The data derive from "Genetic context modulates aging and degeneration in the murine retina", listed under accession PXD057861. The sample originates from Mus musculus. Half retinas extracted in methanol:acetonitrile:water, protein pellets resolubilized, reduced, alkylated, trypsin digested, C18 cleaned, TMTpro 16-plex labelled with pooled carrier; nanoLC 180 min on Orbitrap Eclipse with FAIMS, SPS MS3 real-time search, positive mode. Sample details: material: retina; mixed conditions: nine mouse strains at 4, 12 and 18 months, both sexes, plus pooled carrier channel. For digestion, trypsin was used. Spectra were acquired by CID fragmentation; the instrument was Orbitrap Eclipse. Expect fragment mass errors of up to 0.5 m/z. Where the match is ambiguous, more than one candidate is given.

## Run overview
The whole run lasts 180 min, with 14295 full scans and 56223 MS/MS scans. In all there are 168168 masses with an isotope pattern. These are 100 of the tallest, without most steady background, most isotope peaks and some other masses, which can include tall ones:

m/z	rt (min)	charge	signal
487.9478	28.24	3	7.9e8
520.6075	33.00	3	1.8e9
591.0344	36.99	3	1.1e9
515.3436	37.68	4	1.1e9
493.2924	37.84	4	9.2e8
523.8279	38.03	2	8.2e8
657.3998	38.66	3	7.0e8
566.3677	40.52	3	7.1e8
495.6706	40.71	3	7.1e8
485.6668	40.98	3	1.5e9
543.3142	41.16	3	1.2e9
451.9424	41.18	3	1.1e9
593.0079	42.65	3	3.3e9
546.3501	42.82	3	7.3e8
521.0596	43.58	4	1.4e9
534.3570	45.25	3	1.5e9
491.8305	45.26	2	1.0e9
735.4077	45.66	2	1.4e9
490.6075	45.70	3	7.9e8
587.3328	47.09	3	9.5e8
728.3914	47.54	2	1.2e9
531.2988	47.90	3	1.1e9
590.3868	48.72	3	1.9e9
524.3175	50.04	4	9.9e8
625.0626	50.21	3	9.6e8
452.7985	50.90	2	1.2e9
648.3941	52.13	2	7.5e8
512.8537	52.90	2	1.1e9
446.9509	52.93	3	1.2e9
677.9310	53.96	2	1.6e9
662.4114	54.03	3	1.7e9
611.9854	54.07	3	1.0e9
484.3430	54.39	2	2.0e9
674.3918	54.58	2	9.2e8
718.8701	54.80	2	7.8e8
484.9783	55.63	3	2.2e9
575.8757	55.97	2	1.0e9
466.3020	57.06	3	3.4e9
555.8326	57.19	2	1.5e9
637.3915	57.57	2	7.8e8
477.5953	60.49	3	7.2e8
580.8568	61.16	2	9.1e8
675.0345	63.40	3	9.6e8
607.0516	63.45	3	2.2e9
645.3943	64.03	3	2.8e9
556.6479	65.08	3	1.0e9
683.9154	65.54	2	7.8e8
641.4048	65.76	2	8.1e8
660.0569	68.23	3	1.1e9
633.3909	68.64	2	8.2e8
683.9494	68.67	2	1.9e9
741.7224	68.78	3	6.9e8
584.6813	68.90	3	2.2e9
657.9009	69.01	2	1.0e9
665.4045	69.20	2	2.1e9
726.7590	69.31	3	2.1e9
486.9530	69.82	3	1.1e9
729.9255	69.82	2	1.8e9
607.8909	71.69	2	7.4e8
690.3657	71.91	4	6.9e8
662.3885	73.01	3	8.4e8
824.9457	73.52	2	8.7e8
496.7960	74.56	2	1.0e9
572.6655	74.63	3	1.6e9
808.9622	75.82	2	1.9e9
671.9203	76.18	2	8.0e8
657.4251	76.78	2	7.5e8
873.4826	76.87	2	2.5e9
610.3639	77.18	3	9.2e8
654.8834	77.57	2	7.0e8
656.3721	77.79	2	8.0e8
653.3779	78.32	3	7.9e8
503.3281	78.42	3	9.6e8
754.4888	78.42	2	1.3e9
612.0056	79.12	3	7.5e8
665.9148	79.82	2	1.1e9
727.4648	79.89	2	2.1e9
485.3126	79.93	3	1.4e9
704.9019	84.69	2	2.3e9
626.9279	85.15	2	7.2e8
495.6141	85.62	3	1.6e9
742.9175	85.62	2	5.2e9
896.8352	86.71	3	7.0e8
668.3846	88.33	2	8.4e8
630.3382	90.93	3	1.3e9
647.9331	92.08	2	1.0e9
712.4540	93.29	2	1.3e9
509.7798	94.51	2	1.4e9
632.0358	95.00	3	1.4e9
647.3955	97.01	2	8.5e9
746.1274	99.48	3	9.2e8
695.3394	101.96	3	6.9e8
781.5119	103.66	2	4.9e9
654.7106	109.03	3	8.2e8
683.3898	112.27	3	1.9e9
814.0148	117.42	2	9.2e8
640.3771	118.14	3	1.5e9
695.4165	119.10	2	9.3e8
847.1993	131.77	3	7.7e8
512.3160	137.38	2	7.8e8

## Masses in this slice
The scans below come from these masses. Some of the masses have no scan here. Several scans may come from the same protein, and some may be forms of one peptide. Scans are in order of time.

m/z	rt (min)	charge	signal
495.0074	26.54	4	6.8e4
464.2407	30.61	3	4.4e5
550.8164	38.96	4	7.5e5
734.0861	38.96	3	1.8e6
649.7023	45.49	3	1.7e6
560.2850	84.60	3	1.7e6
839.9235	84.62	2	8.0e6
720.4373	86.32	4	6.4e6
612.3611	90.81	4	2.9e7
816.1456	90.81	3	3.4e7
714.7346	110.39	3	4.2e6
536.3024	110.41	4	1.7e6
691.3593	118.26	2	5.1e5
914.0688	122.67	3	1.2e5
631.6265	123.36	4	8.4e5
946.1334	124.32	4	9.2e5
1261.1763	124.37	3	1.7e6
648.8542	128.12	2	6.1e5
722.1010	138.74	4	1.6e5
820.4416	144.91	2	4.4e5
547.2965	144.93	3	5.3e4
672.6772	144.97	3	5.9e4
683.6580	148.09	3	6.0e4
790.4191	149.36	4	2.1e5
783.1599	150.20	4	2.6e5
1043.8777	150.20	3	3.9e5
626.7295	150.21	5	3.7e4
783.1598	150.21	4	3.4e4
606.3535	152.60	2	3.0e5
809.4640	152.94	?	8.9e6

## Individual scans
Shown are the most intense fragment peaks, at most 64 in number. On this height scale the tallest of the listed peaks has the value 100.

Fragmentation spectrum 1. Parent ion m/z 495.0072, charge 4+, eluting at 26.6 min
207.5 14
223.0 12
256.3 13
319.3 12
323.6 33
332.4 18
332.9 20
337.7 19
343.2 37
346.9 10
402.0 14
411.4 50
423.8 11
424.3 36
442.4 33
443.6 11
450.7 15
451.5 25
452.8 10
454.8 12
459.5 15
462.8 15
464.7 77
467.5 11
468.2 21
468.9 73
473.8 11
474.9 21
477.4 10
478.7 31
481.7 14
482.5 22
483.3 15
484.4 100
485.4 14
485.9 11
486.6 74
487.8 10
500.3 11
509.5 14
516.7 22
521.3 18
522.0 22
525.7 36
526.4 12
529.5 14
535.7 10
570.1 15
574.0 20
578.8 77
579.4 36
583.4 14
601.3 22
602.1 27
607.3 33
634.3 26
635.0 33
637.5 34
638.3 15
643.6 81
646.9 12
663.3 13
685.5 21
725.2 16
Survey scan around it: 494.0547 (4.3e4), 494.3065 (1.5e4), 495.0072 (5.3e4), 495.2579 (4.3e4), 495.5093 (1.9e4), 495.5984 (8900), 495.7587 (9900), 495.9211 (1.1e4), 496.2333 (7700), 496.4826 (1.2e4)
Identified fragments:
y3 +PHK(tmtpro): 685.5
y6++ +GGQ: 464.7
y7++ +D: 522.0
y8++ +N: 578.8
y9++ +E: 643.6
b1 +(tmtpro)-H: 442.4
b3++ +SY: 346.9
b4++ +E: 411.4
b6++ +ND: 525.7
b9++ +GGQ: 646.9
b1 iso1: 443.6
Candidate peptides: {"(tmtpro)-HSYENDGGQPHK(tmtpro)": "confident"}
Source protein: Nuclear cap-binding protein subunit 1 (Ncbp1, Q3UYV9)

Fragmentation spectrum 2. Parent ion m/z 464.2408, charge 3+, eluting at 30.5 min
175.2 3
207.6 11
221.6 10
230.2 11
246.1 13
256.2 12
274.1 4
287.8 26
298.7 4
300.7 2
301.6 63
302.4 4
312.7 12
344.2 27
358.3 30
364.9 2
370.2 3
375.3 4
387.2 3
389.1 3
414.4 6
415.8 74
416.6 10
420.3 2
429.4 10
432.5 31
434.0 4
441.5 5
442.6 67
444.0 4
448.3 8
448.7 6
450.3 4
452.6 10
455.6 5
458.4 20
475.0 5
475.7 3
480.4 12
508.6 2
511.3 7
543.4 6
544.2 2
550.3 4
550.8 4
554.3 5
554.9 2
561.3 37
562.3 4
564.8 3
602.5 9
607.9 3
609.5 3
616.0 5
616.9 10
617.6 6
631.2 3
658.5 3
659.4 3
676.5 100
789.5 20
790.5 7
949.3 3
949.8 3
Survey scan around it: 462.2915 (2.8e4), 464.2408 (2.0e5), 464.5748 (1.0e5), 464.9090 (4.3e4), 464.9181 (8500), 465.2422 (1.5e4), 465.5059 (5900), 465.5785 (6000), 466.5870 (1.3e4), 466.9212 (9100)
Identified fragments:
y1 +R: 175.2
y3 +TV: 375.3
y4 +G: 432.5
y5 +E: 561.3
y6 +D: 676.5
y7 +L: 789.5
b1 +(tmtpro)-H: 442.6
b2 +C(cam): 602.5
b2++: 301.6
b4++ +LD: 415.8
b5++ +E: 480.4
b3++ or y3-NH3: 358.3
precursor-H2O+++: 458.4
y5 iso1: 562.3
y7 iso1: 790.5
Candidate peptides: {"(tmtpro)-HC(cam)LDEGTVR": "confident"}
Source protein: Centromere protein V (Cenpv, Q9CXS4)

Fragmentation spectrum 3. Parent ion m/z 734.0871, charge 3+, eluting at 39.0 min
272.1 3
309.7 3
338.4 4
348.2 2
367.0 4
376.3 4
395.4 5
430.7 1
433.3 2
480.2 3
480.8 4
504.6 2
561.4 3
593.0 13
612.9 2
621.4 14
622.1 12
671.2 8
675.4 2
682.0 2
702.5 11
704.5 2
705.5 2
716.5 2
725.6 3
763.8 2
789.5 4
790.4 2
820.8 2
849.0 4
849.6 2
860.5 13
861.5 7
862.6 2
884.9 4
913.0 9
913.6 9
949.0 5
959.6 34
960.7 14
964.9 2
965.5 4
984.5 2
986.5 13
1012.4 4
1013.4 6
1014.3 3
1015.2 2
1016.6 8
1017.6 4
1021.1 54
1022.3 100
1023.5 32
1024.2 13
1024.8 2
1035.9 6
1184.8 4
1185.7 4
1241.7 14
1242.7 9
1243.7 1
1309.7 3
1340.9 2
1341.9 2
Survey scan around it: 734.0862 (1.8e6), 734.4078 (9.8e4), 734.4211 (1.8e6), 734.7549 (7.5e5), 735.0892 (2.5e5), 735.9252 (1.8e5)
Identified fragments:
y2 +PR: 272.1
y3 +K(tmtpro): 704.5
y6 +PSA: 959.6
y8 +PQ: 1184.8
y8++: 593.0
y10 +VG: 1340.9
y10++: 671.2
y16++: 849.0
y18++ +GA: 913.0
b1 +(tmtpro)-A: 376.3
b2 +G: 433.3
b4 +AG: 561.4
b6 +GG: 675.4
b8 +GG: 789.5
b9 +A: 860.5
b11 +VG: 1016.6
y9++ or b13++: 621.4
y9 or b13: 1241.7
b8 iso1: 790.4
b9 iso1: 861.5
y6 iso1: 960.7
b11 iso1: 1017.6
y8 iso1: 1185.7
y10 iso1: 1341.9
Candidate peptides: {"(tmtpro)-AGAGGGGGAVGPQPSAK(tmtpro)PR": "confident"}
Source protein: Centromere protein V (Cenpv, Q9CXS4)

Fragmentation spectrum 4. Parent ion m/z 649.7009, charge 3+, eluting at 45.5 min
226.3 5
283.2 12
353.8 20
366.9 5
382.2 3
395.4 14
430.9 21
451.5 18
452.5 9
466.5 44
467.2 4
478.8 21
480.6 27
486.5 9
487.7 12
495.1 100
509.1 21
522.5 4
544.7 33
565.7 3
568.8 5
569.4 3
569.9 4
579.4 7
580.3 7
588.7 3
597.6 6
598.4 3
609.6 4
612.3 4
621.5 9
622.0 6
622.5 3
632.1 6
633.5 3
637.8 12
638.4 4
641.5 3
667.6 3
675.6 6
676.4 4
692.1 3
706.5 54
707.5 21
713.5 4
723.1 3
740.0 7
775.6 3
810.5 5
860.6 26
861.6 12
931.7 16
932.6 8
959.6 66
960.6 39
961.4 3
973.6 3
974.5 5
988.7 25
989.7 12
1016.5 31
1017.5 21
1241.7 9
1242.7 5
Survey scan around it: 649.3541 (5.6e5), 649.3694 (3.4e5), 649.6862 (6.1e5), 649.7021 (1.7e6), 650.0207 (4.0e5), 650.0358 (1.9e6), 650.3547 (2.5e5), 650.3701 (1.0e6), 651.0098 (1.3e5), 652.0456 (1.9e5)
Relative to scan 3, the neutral mass is about 253.16 Da lighter. Shared peaks include that scan's b6, b9 and b11. Moved by the same mass, divided by the ion's charge: scan 3's y3 to 451.5 (y1 here), y6 to 706.5 (y4 here), y8 to 931.7 (y6 here), y8++ to 466.5 (y6++ here), y10++ to 544.7 (y8++ here).
Identified fragments:
y1 +K(tmtpro): 451.5
y1++: 226.3
y2 +A: 522.5
y3 +S: 609.6
y4 +P: 706.5
y4++: 353.8
y6 +PQ: 931.7
y6++: 466.5
y7 +G: 988.7
y7++: 495.1
y8++ +V: 544.7
b6: 675.6
b8++ +GG: 395.4
b9 +A: 860.6
b9++: 430.9
b10 +V: 959.6
b10++: 480.6
b11 +G: 1016.5
b11++: 509.1
b13 +PQ: 1241.7
b13++: 621.5
b3-H2O: 486.5
b16-H2O++: 740.0
y4 iso1: 707.5
b9 iso1: 861.6
y6 iso1: 932.6
b10 iso1: 960.6
y7 iso1: 989.7
b11 iso1: 1017.5
b13 iso1: 1242.7
Candidate peptides: {"(tmtpro)-AGAGGGGGAVGPQPSAK(tmtpro)": "confident"}
Source protein: Centromere protein V (Cenpv, Q9CXS4)

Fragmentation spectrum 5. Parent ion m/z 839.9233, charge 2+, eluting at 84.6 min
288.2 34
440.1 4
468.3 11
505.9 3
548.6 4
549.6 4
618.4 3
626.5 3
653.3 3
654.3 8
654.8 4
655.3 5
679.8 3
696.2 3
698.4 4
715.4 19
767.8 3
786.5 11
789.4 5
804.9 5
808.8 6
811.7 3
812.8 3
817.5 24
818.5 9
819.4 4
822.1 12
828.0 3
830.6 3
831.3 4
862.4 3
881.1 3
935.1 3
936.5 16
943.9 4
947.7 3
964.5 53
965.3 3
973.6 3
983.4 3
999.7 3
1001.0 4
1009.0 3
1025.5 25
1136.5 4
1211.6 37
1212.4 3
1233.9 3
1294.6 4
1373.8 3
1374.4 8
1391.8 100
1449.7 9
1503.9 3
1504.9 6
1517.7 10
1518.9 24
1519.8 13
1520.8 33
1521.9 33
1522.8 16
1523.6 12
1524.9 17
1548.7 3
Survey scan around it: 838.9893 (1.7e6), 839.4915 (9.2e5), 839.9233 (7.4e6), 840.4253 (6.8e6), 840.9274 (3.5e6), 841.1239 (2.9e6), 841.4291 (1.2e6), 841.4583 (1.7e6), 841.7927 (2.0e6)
Identified fragments:
y2 +LR: 288.2
y6: 618.4
y7 +P: 715.4
y9 +YF: 1025.5
y11 +GE: 1211.6
b1 +(tmtpro)-Y: 468.3
b3 +GE: 654.3
b4 +Y: 817.5
b5 +F: 964.5
b10: 1391.8
b11 +L: 1504.9
y7-NH3: 698.4
y10-H2O: 1136.5
b10-H2O: 1373.8
a4: 789.4
a5: 936.5
b4 iso1: 818.5
b5 iso1: 965.3
y11 iso1: 1212.4
Candidate peptides: {"(tmtpro)-YGEYFPGTGDLR": "confident"}
Source protein: Histone deacetylase 1 (Hdac1, O09106) (or a close relative)

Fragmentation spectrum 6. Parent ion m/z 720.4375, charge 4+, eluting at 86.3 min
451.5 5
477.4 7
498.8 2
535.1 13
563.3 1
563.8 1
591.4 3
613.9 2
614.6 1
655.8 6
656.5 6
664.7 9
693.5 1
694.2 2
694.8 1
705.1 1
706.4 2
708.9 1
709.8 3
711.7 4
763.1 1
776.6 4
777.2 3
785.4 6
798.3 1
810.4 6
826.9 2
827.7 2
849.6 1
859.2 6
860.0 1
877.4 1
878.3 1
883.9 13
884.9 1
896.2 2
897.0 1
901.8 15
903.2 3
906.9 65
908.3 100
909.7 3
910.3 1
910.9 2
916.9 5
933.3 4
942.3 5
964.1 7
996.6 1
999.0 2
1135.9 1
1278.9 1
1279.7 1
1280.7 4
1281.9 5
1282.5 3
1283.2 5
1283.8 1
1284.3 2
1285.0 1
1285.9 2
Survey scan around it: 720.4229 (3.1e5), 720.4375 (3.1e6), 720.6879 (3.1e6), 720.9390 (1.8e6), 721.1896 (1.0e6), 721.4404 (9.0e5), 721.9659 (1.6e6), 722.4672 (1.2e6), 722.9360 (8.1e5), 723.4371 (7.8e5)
Identified fragments:
y2 +K(tmtpro)K(tmtpro): 883.9
y3++ +I: 498.8
y5++ +TE: 613.9
y6++ +T: 664.7
b3++ +(tmtpro)-TK(tmtpro)D: 477.4
b4++ +D: 535.1
b5++ +L: 591.4
b9++: 826.9
b11++ +TE: 942.3
y2 iso1: 884.9
Candidate peptides: {"(tmtpro)-TK(tmtpro)DDLEQLTTEIK(tmtpro)K(tmtpro)": "confident"}
Source protein: Syntaxin-3 (Stx3, Q64704)

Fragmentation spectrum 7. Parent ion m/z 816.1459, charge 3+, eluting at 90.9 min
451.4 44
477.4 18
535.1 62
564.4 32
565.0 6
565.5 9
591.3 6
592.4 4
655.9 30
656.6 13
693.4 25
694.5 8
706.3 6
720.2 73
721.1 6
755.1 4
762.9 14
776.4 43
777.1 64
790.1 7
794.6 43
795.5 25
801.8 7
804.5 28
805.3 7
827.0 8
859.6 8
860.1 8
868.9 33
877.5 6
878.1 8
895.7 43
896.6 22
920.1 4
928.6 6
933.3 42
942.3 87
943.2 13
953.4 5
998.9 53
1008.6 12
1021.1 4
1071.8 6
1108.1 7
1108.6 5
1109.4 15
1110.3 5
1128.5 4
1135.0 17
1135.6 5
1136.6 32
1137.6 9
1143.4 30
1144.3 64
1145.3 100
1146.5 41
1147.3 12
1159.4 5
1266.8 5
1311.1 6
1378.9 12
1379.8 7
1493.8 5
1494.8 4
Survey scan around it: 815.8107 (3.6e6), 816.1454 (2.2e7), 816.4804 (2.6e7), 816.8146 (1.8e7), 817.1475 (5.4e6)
Against scan 6, the neutral mass is about 432.31 Da lighter. Shared peaks include that scan's b3++, b4++, b5++, b9++ and b11++. Shifted by that mass: that scan's y2 to 451.4 (y1 here).
Identified fragments:
y1 +K(tmtpro): 451.4
y2 +I: 564.4
y3 +E: 693.4
y4 +T: 794.6
y5 +T: 895.7
y6 +L: 1008.6
y7 +Q: 1136.6
y9 +LE: 1378.9
y10 +D: 1493.8
y12++ +K(tmtpro)D: 1021.1
b3++ +(tmtpro)-TK(tmtpro)D: 477.4
b4++ +D: 535.1
b5++ +L: 591.3
b6++ +E: 655.9
b7++ +Q: 720.2
b8++ +L: 776.4
b9++ +T: 827.0
b11++ +TE: 942.3
b12++ +I: 998.9
b11-H2O++: 933.3
y3 iso1: 694.5
y4 iso1: 795.5
y5 iso1: 896.6
y7 iso1: 1137.6
y9 iso1: 1379.8
y10 iso1: 1494.8
Candidate peptides: {"(tmtpro)-TK(tmtpro)DDLEQLTTEIK(tmtpro)": "confident"}
Source protein: Syntaxin-3 (Stx3, Q64704)

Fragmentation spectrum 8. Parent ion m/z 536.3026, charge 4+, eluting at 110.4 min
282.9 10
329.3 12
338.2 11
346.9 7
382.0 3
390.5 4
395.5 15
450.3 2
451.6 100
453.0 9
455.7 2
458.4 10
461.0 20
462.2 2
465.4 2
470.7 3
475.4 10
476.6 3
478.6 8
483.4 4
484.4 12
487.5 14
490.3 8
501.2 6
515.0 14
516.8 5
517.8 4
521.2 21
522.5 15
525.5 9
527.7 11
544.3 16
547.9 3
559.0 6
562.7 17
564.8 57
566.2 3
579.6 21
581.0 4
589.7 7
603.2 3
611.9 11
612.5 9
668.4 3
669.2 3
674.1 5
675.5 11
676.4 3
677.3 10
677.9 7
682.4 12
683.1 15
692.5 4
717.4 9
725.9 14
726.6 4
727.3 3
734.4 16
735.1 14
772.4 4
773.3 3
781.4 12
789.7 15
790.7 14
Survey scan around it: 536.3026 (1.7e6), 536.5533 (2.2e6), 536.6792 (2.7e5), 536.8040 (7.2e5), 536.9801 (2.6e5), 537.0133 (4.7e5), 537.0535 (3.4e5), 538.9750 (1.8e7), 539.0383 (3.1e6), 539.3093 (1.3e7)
Identified fragments:
y1 +K(tmtpro): 451.6
y2 +L: 564.8
b2 +(tmtpro)-GI: 475.4
b3 +S: 562.7
b5 +LN: 789.7
b6++ +M: 461.0
b7++ +E: 525.5
b2 iso1: 476.6
Candidate peptides: {"(tmtpro)-GISLNMEQWSQLK(tmtpro)": "confident"}
Source protein: Activated RNA polymerase II transcriptional coactivator p15 (Sub1, P11031)

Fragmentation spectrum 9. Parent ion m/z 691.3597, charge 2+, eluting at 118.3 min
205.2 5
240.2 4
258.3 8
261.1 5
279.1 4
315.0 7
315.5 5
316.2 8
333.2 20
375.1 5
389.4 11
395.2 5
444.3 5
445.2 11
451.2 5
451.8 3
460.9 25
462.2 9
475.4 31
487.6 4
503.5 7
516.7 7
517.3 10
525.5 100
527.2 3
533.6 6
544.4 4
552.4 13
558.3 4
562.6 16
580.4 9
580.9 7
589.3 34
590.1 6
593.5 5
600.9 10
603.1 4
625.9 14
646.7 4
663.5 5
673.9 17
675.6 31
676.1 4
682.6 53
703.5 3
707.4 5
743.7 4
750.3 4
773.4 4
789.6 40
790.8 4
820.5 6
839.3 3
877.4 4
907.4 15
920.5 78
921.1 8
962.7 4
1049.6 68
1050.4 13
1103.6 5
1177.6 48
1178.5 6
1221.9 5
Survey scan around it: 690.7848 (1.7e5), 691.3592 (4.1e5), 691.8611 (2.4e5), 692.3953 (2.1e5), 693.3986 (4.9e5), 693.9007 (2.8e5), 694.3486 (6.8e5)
Identified fragments:
y1 +W: 205.2
y2 +Q: 333.2
y3 +E: 462.2
y5 +NM: 707.4
y6 +L: 820.5
y7 +S: 907.4
b2 +(tmtpro)-GI: 475.4
b4 +SL: 675.6
b5 +N: 789.6
b6 +M: 920.5
b7 +E: 1049.6
b8 +Q: 1177.6
y2-NH3: 316.2
y3-H2O: 444.3
y3-NH3: 445.2
b3-H2O: 544.4
precursor-H2O++: 682.6
b7 iso1: 1050.4
b8 iso1: 1178.5
Candidate peptides: {"(tmtpro)-GISLNMEQW": "confident"}
Source protein: Activated RNA polymerase II transcriptional coactivator p15 (Sub1, P11031)

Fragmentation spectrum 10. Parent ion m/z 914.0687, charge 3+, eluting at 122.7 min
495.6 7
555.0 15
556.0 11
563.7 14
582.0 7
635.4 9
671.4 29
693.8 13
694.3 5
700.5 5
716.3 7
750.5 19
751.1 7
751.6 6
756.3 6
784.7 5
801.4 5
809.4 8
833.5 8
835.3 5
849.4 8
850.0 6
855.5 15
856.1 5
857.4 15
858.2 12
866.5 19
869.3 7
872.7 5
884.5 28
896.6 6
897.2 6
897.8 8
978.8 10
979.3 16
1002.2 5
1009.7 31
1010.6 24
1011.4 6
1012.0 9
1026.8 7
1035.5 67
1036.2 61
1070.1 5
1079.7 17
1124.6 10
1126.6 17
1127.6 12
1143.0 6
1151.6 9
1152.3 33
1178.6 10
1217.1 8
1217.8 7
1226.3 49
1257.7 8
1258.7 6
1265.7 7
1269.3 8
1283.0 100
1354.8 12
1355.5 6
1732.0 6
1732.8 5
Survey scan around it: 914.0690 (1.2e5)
Identified fragments:
y6: 671.4
y9 +PQI: 1009.7
y10 +D: 1124.6
y12 +DD: 1354.8
b3 +(tmtpro)-TQT: 635.4
b4 +D: 750.5
b7 +FND: 1126.6
b8 +M: 1257.7
b9++ +E: 693.8
b12++ +DDD: 866.5
b14++ +PQ: 979.3
b15++ +I: 1035.5
b18++ +SYM: 1226.3
b19++ +I: 1283.0
b12-H2O++: 857.4
b16-H2O++: 1070.1
b17-H2O++: 1151.6
b18-H2O++: 1217.1
y9 iso1: 1010.6
b7 iso1: 1127.6
b8 iso1: 1258.7
Candidate peptides: {"(tmtpro)-TQTDFNDMEDDDPQISYMISA": "probable"}
Source protein: Importin-5 (Ipo5, Q8BKC5)

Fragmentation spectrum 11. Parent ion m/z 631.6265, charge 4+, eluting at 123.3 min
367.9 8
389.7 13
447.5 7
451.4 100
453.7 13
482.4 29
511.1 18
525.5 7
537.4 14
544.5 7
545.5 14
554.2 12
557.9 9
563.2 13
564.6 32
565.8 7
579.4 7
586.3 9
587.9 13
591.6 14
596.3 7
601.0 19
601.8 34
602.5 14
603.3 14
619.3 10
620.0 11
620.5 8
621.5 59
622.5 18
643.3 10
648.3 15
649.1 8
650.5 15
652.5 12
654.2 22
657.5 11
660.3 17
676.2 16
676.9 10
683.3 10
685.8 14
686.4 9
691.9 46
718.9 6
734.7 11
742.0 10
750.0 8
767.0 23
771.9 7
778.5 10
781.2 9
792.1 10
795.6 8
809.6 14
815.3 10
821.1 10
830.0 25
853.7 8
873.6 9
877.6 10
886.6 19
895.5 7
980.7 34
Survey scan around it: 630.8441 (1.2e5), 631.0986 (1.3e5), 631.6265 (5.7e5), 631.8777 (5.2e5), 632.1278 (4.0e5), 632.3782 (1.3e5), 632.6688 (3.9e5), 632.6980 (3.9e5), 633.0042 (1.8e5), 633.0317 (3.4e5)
Identified fragments:
y1 +K(tmtpro): 451.4
y2 +L: 564.6
y3 +G: 621.5
y4 +I: 734.7
y10++: 652.5
y13++ +GSI: 781.2
y14++ +G: 809.6
y15++ +Q: 873.6
b2 +(tmtpro)-TM: 537.4
b3 +I: 650.5
b4 +Q: 778.5
b12++: 767.0
b13++ +G: 795.6
b15++ +SI: 895.5
b17++ +IG: 980.7
b9-H2O++: 601.8
Candidate peptides: {"(tmtpro)-TMIQQGGSIVNVGSIIGLK(tmtpro)": "confident"}
Source protein: 3-oxoacyl-[acyl-carrier-protein] reductase (Cbr4, Q91VT4)

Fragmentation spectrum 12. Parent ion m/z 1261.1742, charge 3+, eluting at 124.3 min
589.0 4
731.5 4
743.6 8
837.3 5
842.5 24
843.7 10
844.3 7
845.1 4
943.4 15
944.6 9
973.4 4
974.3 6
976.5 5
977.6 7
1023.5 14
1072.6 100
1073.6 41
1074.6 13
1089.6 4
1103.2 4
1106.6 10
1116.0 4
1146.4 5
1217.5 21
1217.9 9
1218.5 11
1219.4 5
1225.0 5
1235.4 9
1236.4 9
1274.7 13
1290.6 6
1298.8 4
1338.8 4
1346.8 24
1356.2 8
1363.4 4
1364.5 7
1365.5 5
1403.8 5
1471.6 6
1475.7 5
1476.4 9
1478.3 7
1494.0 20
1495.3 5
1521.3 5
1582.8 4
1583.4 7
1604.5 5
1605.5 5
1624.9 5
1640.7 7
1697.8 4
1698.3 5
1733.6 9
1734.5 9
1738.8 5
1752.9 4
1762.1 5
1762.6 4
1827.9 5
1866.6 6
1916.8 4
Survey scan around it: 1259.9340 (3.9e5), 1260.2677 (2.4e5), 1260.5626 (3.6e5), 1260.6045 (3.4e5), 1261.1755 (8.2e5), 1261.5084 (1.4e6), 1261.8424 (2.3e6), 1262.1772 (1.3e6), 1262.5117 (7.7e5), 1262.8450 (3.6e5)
Identified fragments:
y8: 977.6
y9 +E: 1106.6
y10 +E: 1235.4
y11 +E: 1364.5
y15: 1866.6
b3 +(tmtpro)-YQF: 743.6
b4 +V: 842.5
b5 +T: 943.4
b6 +E: 1072.6
b8 +PE: 1298.8
b19++: 1338.8
b23++: 1582.8
y7-H2O: 844.3
y10-H2O: 1217.5
y12-H2O: 1475.7
b5 iso1: 944.6
b6 iso1: 1073.6
y11 iso1: 1365.5
Candidate peptides: {"(tmtpro)-YQFVTEPEDEEDEEDEEEEEDDEDLEEL": "probable"}
Source protein: Reticulon-4 (Rtn4, Q99P72)

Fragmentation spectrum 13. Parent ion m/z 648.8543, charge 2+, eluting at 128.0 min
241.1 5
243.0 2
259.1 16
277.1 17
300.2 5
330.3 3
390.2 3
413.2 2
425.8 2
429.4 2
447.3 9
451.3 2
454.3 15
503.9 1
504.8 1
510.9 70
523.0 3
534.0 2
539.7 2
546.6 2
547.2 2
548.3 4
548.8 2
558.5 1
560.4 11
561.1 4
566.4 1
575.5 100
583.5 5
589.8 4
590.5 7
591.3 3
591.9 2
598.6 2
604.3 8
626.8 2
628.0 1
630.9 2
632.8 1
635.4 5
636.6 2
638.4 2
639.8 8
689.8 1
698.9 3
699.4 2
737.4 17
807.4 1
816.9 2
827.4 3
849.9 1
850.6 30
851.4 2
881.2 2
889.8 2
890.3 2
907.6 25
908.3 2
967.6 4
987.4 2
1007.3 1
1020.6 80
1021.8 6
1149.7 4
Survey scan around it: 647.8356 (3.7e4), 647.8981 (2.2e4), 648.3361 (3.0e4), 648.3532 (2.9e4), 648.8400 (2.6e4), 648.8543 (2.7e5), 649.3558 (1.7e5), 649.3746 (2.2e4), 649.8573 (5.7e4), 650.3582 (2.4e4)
Identified fragments:
y2 +EE: 277.1
y3 +L: 390.2
y4 +G: 447.3
y5 +L: 560.4
b4: 737.4
b5 +L: 850.6
b6 +G: 907.6
b7 +L: 1020.6
b8 +E: 1149.7
y2-H2O: 259.1
y8-H2O: 827.4
precursor-H2O++: 639.8
b5 iso1: 851.4
b7 iso1: 1021.8
Candidate peptides: {"(tmtpro)-FADVLGLEE": "confident"}
Source protein: Ubiquitin carboxyl-terminal hydrolase isozyme L1 (Uchl1, Q9R0P9)

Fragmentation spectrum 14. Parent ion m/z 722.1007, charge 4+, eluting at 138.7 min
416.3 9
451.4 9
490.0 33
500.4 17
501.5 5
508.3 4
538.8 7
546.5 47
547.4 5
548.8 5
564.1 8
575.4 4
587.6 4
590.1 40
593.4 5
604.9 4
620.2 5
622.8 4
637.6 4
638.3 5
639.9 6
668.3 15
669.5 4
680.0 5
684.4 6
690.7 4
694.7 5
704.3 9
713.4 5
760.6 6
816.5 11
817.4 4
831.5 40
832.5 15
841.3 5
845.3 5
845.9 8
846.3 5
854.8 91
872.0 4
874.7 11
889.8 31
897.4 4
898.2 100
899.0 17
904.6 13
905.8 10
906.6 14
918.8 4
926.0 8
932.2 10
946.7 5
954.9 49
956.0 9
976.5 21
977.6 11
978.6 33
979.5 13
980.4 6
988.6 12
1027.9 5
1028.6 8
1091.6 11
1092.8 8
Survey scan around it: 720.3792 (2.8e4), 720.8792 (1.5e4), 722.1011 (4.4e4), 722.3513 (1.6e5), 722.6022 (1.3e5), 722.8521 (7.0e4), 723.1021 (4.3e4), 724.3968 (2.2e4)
Identified fragments:
y4: 500.4
y7 +DNS: 816.5
y8 +C(cam): 976.5
y14++: 854.8
y15++ +S: 898.2
y16++ +I: 954.9
b3 +(tmtpro)-YAE: 668.3
b4 +Y: 831.5
b4++: 416.3
b5 +F: 978.6
b5++: 490.0
b6 +I: 1091.6
b6++: 546.5
b7++ +S: 590.1
b10++ +PML: 760.6
y4 iso1: 501.5
b3 iso1: 669.5
y7 iso1: 817.4
b4 iso1: 832.5
y8 iso1: 977.6
b5 iso1: 979.5
b6 iso1: 1092.8
Candidate peptides: {"(tmtpro)-YAEYFISPMLQYVC(cam)DNSPEVR": "confident"}
Source protein: Importin-5 (Ipo5, Q8BKC5)

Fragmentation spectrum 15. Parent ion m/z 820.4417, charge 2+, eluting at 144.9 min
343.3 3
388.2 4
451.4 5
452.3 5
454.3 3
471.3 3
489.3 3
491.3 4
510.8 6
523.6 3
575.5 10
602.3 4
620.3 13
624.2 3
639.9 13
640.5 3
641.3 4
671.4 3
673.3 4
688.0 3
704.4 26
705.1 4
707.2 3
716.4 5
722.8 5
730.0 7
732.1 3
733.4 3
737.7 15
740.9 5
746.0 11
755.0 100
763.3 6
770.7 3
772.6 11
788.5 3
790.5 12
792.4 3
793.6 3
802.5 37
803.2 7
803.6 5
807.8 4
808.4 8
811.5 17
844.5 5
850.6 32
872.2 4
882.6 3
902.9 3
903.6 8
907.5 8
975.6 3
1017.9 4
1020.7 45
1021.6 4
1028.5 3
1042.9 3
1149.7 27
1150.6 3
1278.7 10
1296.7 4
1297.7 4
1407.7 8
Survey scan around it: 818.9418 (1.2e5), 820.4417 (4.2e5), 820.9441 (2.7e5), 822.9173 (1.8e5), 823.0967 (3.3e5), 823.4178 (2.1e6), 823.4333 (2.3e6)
Compared with scan 13, the neutral mass is about 343.17 Da heavier. Shared peaks include that scan's b4, b5, b6, b7 and b8. Moved by the same mass: that scan's y2 to 620.3 (y5 here), y3 to 733.4 (y6 here), y4 to 790.5 (y7 here), y5 to 903.6 (y8 here).
Identified fragments:
y4: 491.3
y5 +E: 620.3
y6 +L: 733.4
y7 +G: 790.5
y8 +L: 903.6
b1 +(tmtpro)-F: 452.3
b4 +ADV: 737.7
b5 +L: 850.6
b6 +G: 907.5
b7 +L: 1020.7
b8 +E: 1149.7
b9 +E: 1278.7
b10 +E: 1407.7
y5-H2O: 602.3
precursor-H2O++: 811.5
b7 iso1: 1021.6
b8 iso1: 1150.6
Candidate peptides: {"(tmtpro)-FADVLGLEEETL": "confident"}
Source protein: Ubiquitin carboxyl-terminal hydrolase isozyme L1 (Uchl1, Q9R0P9)

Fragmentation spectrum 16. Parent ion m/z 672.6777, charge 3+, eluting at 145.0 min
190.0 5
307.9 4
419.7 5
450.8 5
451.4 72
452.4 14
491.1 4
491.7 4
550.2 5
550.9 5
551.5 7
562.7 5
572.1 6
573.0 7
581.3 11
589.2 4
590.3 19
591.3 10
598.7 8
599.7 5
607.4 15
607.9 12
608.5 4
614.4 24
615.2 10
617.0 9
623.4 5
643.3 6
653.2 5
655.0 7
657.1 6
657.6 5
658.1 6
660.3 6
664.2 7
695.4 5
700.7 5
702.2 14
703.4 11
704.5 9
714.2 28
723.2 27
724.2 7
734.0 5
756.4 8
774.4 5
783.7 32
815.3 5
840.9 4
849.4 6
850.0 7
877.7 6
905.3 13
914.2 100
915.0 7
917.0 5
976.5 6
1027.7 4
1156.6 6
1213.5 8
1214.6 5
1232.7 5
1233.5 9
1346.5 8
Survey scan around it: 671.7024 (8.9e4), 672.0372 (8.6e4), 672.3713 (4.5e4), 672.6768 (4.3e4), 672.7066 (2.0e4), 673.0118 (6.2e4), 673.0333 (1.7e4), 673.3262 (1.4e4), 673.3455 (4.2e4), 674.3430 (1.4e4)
Identified fragments:
y1 +K(tmtpro): 451.4
y2 +Y: 614.4
y2++: 307.9
y9++: 657.6
y10++ +L: 714.2
y14++: 914.2
b1 +(ac)-M(ox): 190.0
b4 +EGD: 491.1
b5 +V: 590.3
b6 +L: 703.4
b10++: 581.3
b11 +A: 1232.7
b11++: 617.0
b13++ +LG: 702.2
b14++ +Y: 783.7
y14-H2O++: 905.3
b11-H2O++: 607.9
y1 iso1: 452.4
y2 iso1: 615.2
Candidate peptides: {"(ac)-M(ox)EGDVLDTLEALGYK(tmtpro)": "confident"}
Source protein: Protein FAM98B (Fam98b, Q80VD1)

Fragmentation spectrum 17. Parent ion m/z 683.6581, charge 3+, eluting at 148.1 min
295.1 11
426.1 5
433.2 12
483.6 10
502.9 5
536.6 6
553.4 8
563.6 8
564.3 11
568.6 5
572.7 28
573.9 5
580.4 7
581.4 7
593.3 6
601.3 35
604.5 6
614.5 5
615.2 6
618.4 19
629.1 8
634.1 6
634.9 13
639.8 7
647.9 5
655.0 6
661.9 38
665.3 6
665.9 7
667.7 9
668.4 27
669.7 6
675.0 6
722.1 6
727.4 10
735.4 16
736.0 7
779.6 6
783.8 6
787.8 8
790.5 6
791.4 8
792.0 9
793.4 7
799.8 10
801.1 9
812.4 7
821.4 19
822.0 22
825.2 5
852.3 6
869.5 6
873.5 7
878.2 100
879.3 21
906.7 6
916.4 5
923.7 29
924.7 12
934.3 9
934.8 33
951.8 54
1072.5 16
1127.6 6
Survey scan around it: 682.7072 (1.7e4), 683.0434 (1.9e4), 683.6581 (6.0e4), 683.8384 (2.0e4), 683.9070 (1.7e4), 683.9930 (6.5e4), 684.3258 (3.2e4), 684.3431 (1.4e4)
Identified fragments:
y2 +FE: 295.1
y5 +DGL: 580.4
y6 +F: 727.4
y8 +PV: 923.7
b3 +(tmtpro)-FNV: 665.3
b9++: 661.9
b10++ +F: 735.4
b12++ +DG: 821.4
b13++ +L: 878.2
b14++ +F: 951.8
y8 iso1: 924.7
Candidate peptides: {"(tmtpro)-FNVGEDC(cam)PVFDGLFE": "probable"}
Source protein: Histone deacetylase 1 (Hdac1, O09106) (or a close relative)

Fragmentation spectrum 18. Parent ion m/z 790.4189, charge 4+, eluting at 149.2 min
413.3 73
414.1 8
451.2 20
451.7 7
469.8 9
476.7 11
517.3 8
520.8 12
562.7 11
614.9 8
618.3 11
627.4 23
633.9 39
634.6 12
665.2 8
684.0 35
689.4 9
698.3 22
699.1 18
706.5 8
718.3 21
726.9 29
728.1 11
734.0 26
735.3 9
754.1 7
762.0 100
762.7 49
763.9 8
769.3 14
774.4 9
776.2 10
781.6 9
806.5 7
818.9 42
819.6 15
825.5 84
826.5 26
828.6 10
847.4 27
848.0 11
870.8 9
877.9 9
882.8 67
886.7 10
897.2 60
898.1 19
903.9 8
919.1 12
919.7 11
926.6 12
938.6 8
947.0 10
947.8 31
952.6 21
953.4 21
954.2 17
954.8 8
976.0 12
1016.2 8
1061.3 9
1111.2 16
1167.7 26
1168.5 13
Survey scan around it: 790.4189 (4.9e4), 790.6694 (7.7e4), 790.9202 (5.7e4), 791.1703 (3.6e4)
Identified fragments:
y1 +K(tmtpro): 451.2
y4 +PNY: 825.5
y4++: 413.3
y5 +L: 938.6
y5++: 469.8
y8++ +EAD: 627.4
y9++ +L: 684.0
y11++ +GV: 762.0
y14++ +GLA: 882.8
y15++ +E: 947.0
b6: 952.6
b9++ +SNL: 633.9
b13++: 818.9
b14++ +G: 847.4
b15++ +V: 897.2
b19++: 1111.2
b20++ +L: 1167.7
b5-NH3: 806.5
y4 iso1: 826.5
Candidate peptides: {"(tmtpro)-SAC(cam)SLESNLEGLAGVLEADLPNYK(tmtpro)": "confident"}
Source protein: Nuclear cap-binding protein subunit 1 (Ncbp1, Q3UYV9)

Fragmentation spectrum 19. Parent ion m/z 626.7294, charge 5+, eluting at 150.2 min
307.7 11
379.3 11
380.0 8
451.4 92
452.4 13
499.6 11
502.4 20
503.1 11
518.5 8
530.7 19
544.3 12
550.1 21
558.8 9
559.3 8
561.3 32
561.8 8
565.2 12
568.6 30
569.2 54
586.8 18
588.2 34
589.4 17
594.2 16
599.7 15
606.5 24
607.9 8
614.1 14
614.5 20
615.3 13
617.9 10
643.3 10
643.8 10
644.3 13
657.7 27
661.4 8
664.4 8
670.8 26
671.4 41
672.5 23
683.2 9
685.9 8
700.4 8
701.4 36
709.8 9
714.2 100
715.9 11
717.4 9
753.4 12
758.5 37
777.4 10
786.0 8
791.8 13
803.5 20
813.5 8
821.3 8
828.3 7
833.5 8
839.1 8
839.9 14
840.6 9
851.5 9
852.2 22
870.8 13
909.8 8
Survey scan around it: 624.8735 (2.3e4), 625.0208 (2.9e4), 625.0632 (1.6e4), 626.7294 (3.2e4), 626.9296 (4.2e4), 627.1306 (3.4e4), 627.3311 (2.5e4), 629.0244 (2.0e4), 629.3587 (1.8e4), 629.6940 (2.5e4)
Against scan 16, this peptide measures about 1113.60 Da heavier. Shared peaks include that scan's y1, y2 and y10++.
Identified fragments:
y1 +K(tmtpro): 451.4
y2 +Y: 614.5
y3 +G: 671.4
y10++: 714.2
y12++ +DV: 821.3
b3 +(tmtpro)-GPE: 588.2
b4 +L: 701.4
b5 +G: 758.5
b5++: 380.0
y1 iso1: 452.4
y3 iso1: 672.5
Candidate peptides: {"(tmtpro)-GPELGPETSMEGDVLDTLEALGYK(tmtpro)": "probable"}
Source protein: Protein FAM98B (Fam98b, Q80VD1)

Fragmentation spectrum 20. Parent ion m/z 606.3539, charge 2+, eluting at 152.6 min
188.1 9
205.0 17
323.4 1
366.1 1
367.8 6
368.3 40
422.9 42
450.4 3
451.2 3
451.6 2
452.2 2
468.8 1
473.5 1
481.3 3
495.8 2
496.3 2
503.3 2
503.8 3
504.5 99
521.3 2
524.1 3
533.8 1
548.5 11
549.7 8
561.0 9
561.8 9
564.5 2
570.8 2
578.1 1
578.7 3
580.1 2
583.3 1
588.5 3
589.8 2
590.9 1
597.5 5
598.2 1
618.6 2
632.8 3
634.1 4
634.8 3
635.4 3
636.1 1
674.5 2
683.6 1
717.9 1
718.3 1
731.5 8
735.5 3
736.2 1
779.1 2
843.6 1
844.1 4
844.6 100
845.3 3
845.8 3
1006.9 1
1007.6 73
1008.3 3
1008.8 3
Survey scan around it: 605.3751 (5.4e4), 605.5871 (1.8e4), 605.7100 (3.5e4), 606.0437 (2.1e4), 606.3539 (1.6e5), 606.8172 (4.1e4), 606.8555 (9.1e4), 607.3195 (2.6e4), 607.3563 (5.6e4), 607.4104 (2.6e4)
Identified fragments:
y1 +W: 205.0
y2 +Y: 368.3
y3 +L: 481.3
b4: 731.5
b5 +L: 844.6
b6 +Y: 1007.6
y1-NH3: 188.1
precursor-H2O++: 597.5
Candidate peptides: {"(tmtpro)-VVDLLYW": "probable"}
Source protein: Reticulon-4 (Rtn4, Q99P72)

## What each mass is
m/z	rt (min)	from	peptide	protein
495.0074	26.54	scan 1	(tmtpro)-HSYENDGGQPHK(tmtpro)	Ncbp1
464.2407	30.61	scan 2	(tmtpro)-HC(cam)LDEGTVR	Cenpv
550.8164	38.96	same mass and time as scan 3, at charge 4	(tmtpro)-AGAGGGGGAVGPQPSAK(tmtpro)PR	Cenpv
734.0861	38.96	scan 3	(tmtpro)-AGAGGGGGAVGPQPSAK(tmtpro)PR	Cenpv
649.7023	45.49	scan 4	(tmtpro)-AGAGGGGGAVGPQPSAK(tmtpro)	Cenpv
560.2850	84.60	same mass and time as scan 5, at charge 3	(tmtpro)-YGEYFPGTGDLR	Hdac1 (or a close relative)
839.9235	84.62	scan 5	(tmtpro)-YGEYFPGTGDLR	Hdac1 (or a close relative)
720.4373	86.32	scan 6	(tmtpro)-TK(tmtpro)DDLEQLTTEIK(tmtpro)K(tmtpro)	Stx3
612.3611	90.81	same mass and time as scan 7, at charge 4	(tmtpro)-TK(tmtpro)DDLEQLTTEIK(tmtpro)	Stx3
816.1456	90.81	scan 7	(tmtpro)-TK(tmtpro)DDLEQLTTEIK(tmtpro)	Stx3
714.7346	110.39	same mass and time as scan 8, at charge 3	(tmtpro)-GISLNMEQWSQLK(tmtpro)	Sub1
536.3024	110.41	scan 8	(tmtpro)-GISLNMEQWSQLK(tmtpro)	Sub1
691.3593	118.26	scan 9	(tmtpro)-GISLNMEQW	Sub1
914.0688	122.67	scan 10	(tmtpro)-TQTDFNDMEDDDPQISYMISA	Ipo5
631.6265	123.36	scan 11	(tmtpro)-TMIQQGGSIVNVGSIIGLK(tmtpro)	Cbr4
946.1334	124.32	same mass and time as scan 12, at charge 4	(tmtpro)-YQFVTEPEDEEDEEDEEEEEDDEDLEEL	Rtn4
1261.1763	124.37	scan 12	(tmtpro)-YQFVTEPEDEEDEEDEEEEEDDEDLEEL	Rtn4
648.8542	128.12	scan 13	(tmtpro)-FADVLGLEE	Uchl1
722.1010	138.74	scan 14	(tmtpro)-YAEYFISPMLQYVC(cam)DNSPEVR	Ipo5
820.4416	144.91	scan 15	(tmtpro)-FADVLGLEEETL	Uchl1
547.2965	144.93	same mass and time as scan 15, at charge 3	(tmtpro)-FADVLGLEEETL	Uchl1
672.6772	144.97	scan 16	(ac)-M(ox)EGDVLDTLEALGYK(tmtpro)	Fam98b
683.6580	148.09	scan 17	(tmtpro)-FNVGEDC(cam)PVFDGLFE	Hdac1 (or a close relative)
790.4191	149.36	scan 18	(tmtpro)-SAC(cam)SLESNLEGLAGVLEADLPNYK(tmtpro)	Ncbp1
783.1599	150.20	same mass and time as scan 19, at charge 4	(tmtpro)-GPELGPETSMEGDVLDTLEALGYK(tmtpro)	Fam98b
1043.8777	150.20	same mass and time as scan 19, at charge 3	(tmtpro)-GPELGPETSMEGDVLDTLEALGYK(tmtpro)	Fam98b
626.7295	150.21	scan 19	(tmtpro)-GPELGPETSMEGDVLDTLEALGYK(tmtpro)	Fam98b
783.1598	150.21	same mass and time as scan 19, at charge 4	(tmtpro)-GPELGPETSMEGDVLDTLEALGYK(tmtpro)	Fam98b
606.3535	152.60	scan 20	(tmtpro)-VVDLLYW	Rtn4
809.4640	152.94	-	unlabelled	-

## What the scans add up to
- Scans 1 and 18: 2 peptides of Nuclear cap-binding protein subunit 1 (Ncbp1, Q3UYV9). These scans cover residues 6-17 and 42-65 of its 790 residues.
- Scans 2, 3 and 4: 3 peptides of Centromere protein V (Cenpv, Q9CXS4). These scans cover residues 40-58 and 216-224 of its 252 residues.
- Scans 5 and 17: 2 peptides of Histone deacetylase 1 (Hdac1, O09106). These scans cover residues 94-108 and 201-212 of its 482 residues. Each could also come from a close relative.
- Scans 6 and 7: 2 peptides of Syntaxin-3 (Stx3, Q64704). These scans cover residues 73-86 of its 289 residues.
- Scans 8 and 9: 2 peptides of Activated RNA polymerase II transcriptional coactivator p15 (Sub1, P11031). These scans cover residues 102-114 of its 127 residues.
- Scans 10 and 14: 2 peptides of Importin-5 (Ipo5, Q8BKC5). These scans cover residues 587-607 and 902-922 of its 1097 residues.
- Scans 12 and 20: 2 peptides of Reticulon-4 (Rtn4, Q99P72). These scans cover residues 26-53 and 975-981 of its 1162 residues.
- Scans 13 and 15: 2 peptides of Ubiquitin carboxyl-terminal hydrolase isozyme L1 (Uchl1, Q9R0P9). These scans cover residues 28-39 of its 223 residues.
- Scans 16 and 19: 2 peptides of Protein FAM98B (Fam98b, Q80VD1). These scans cover residues 3-26 of its 429 residues.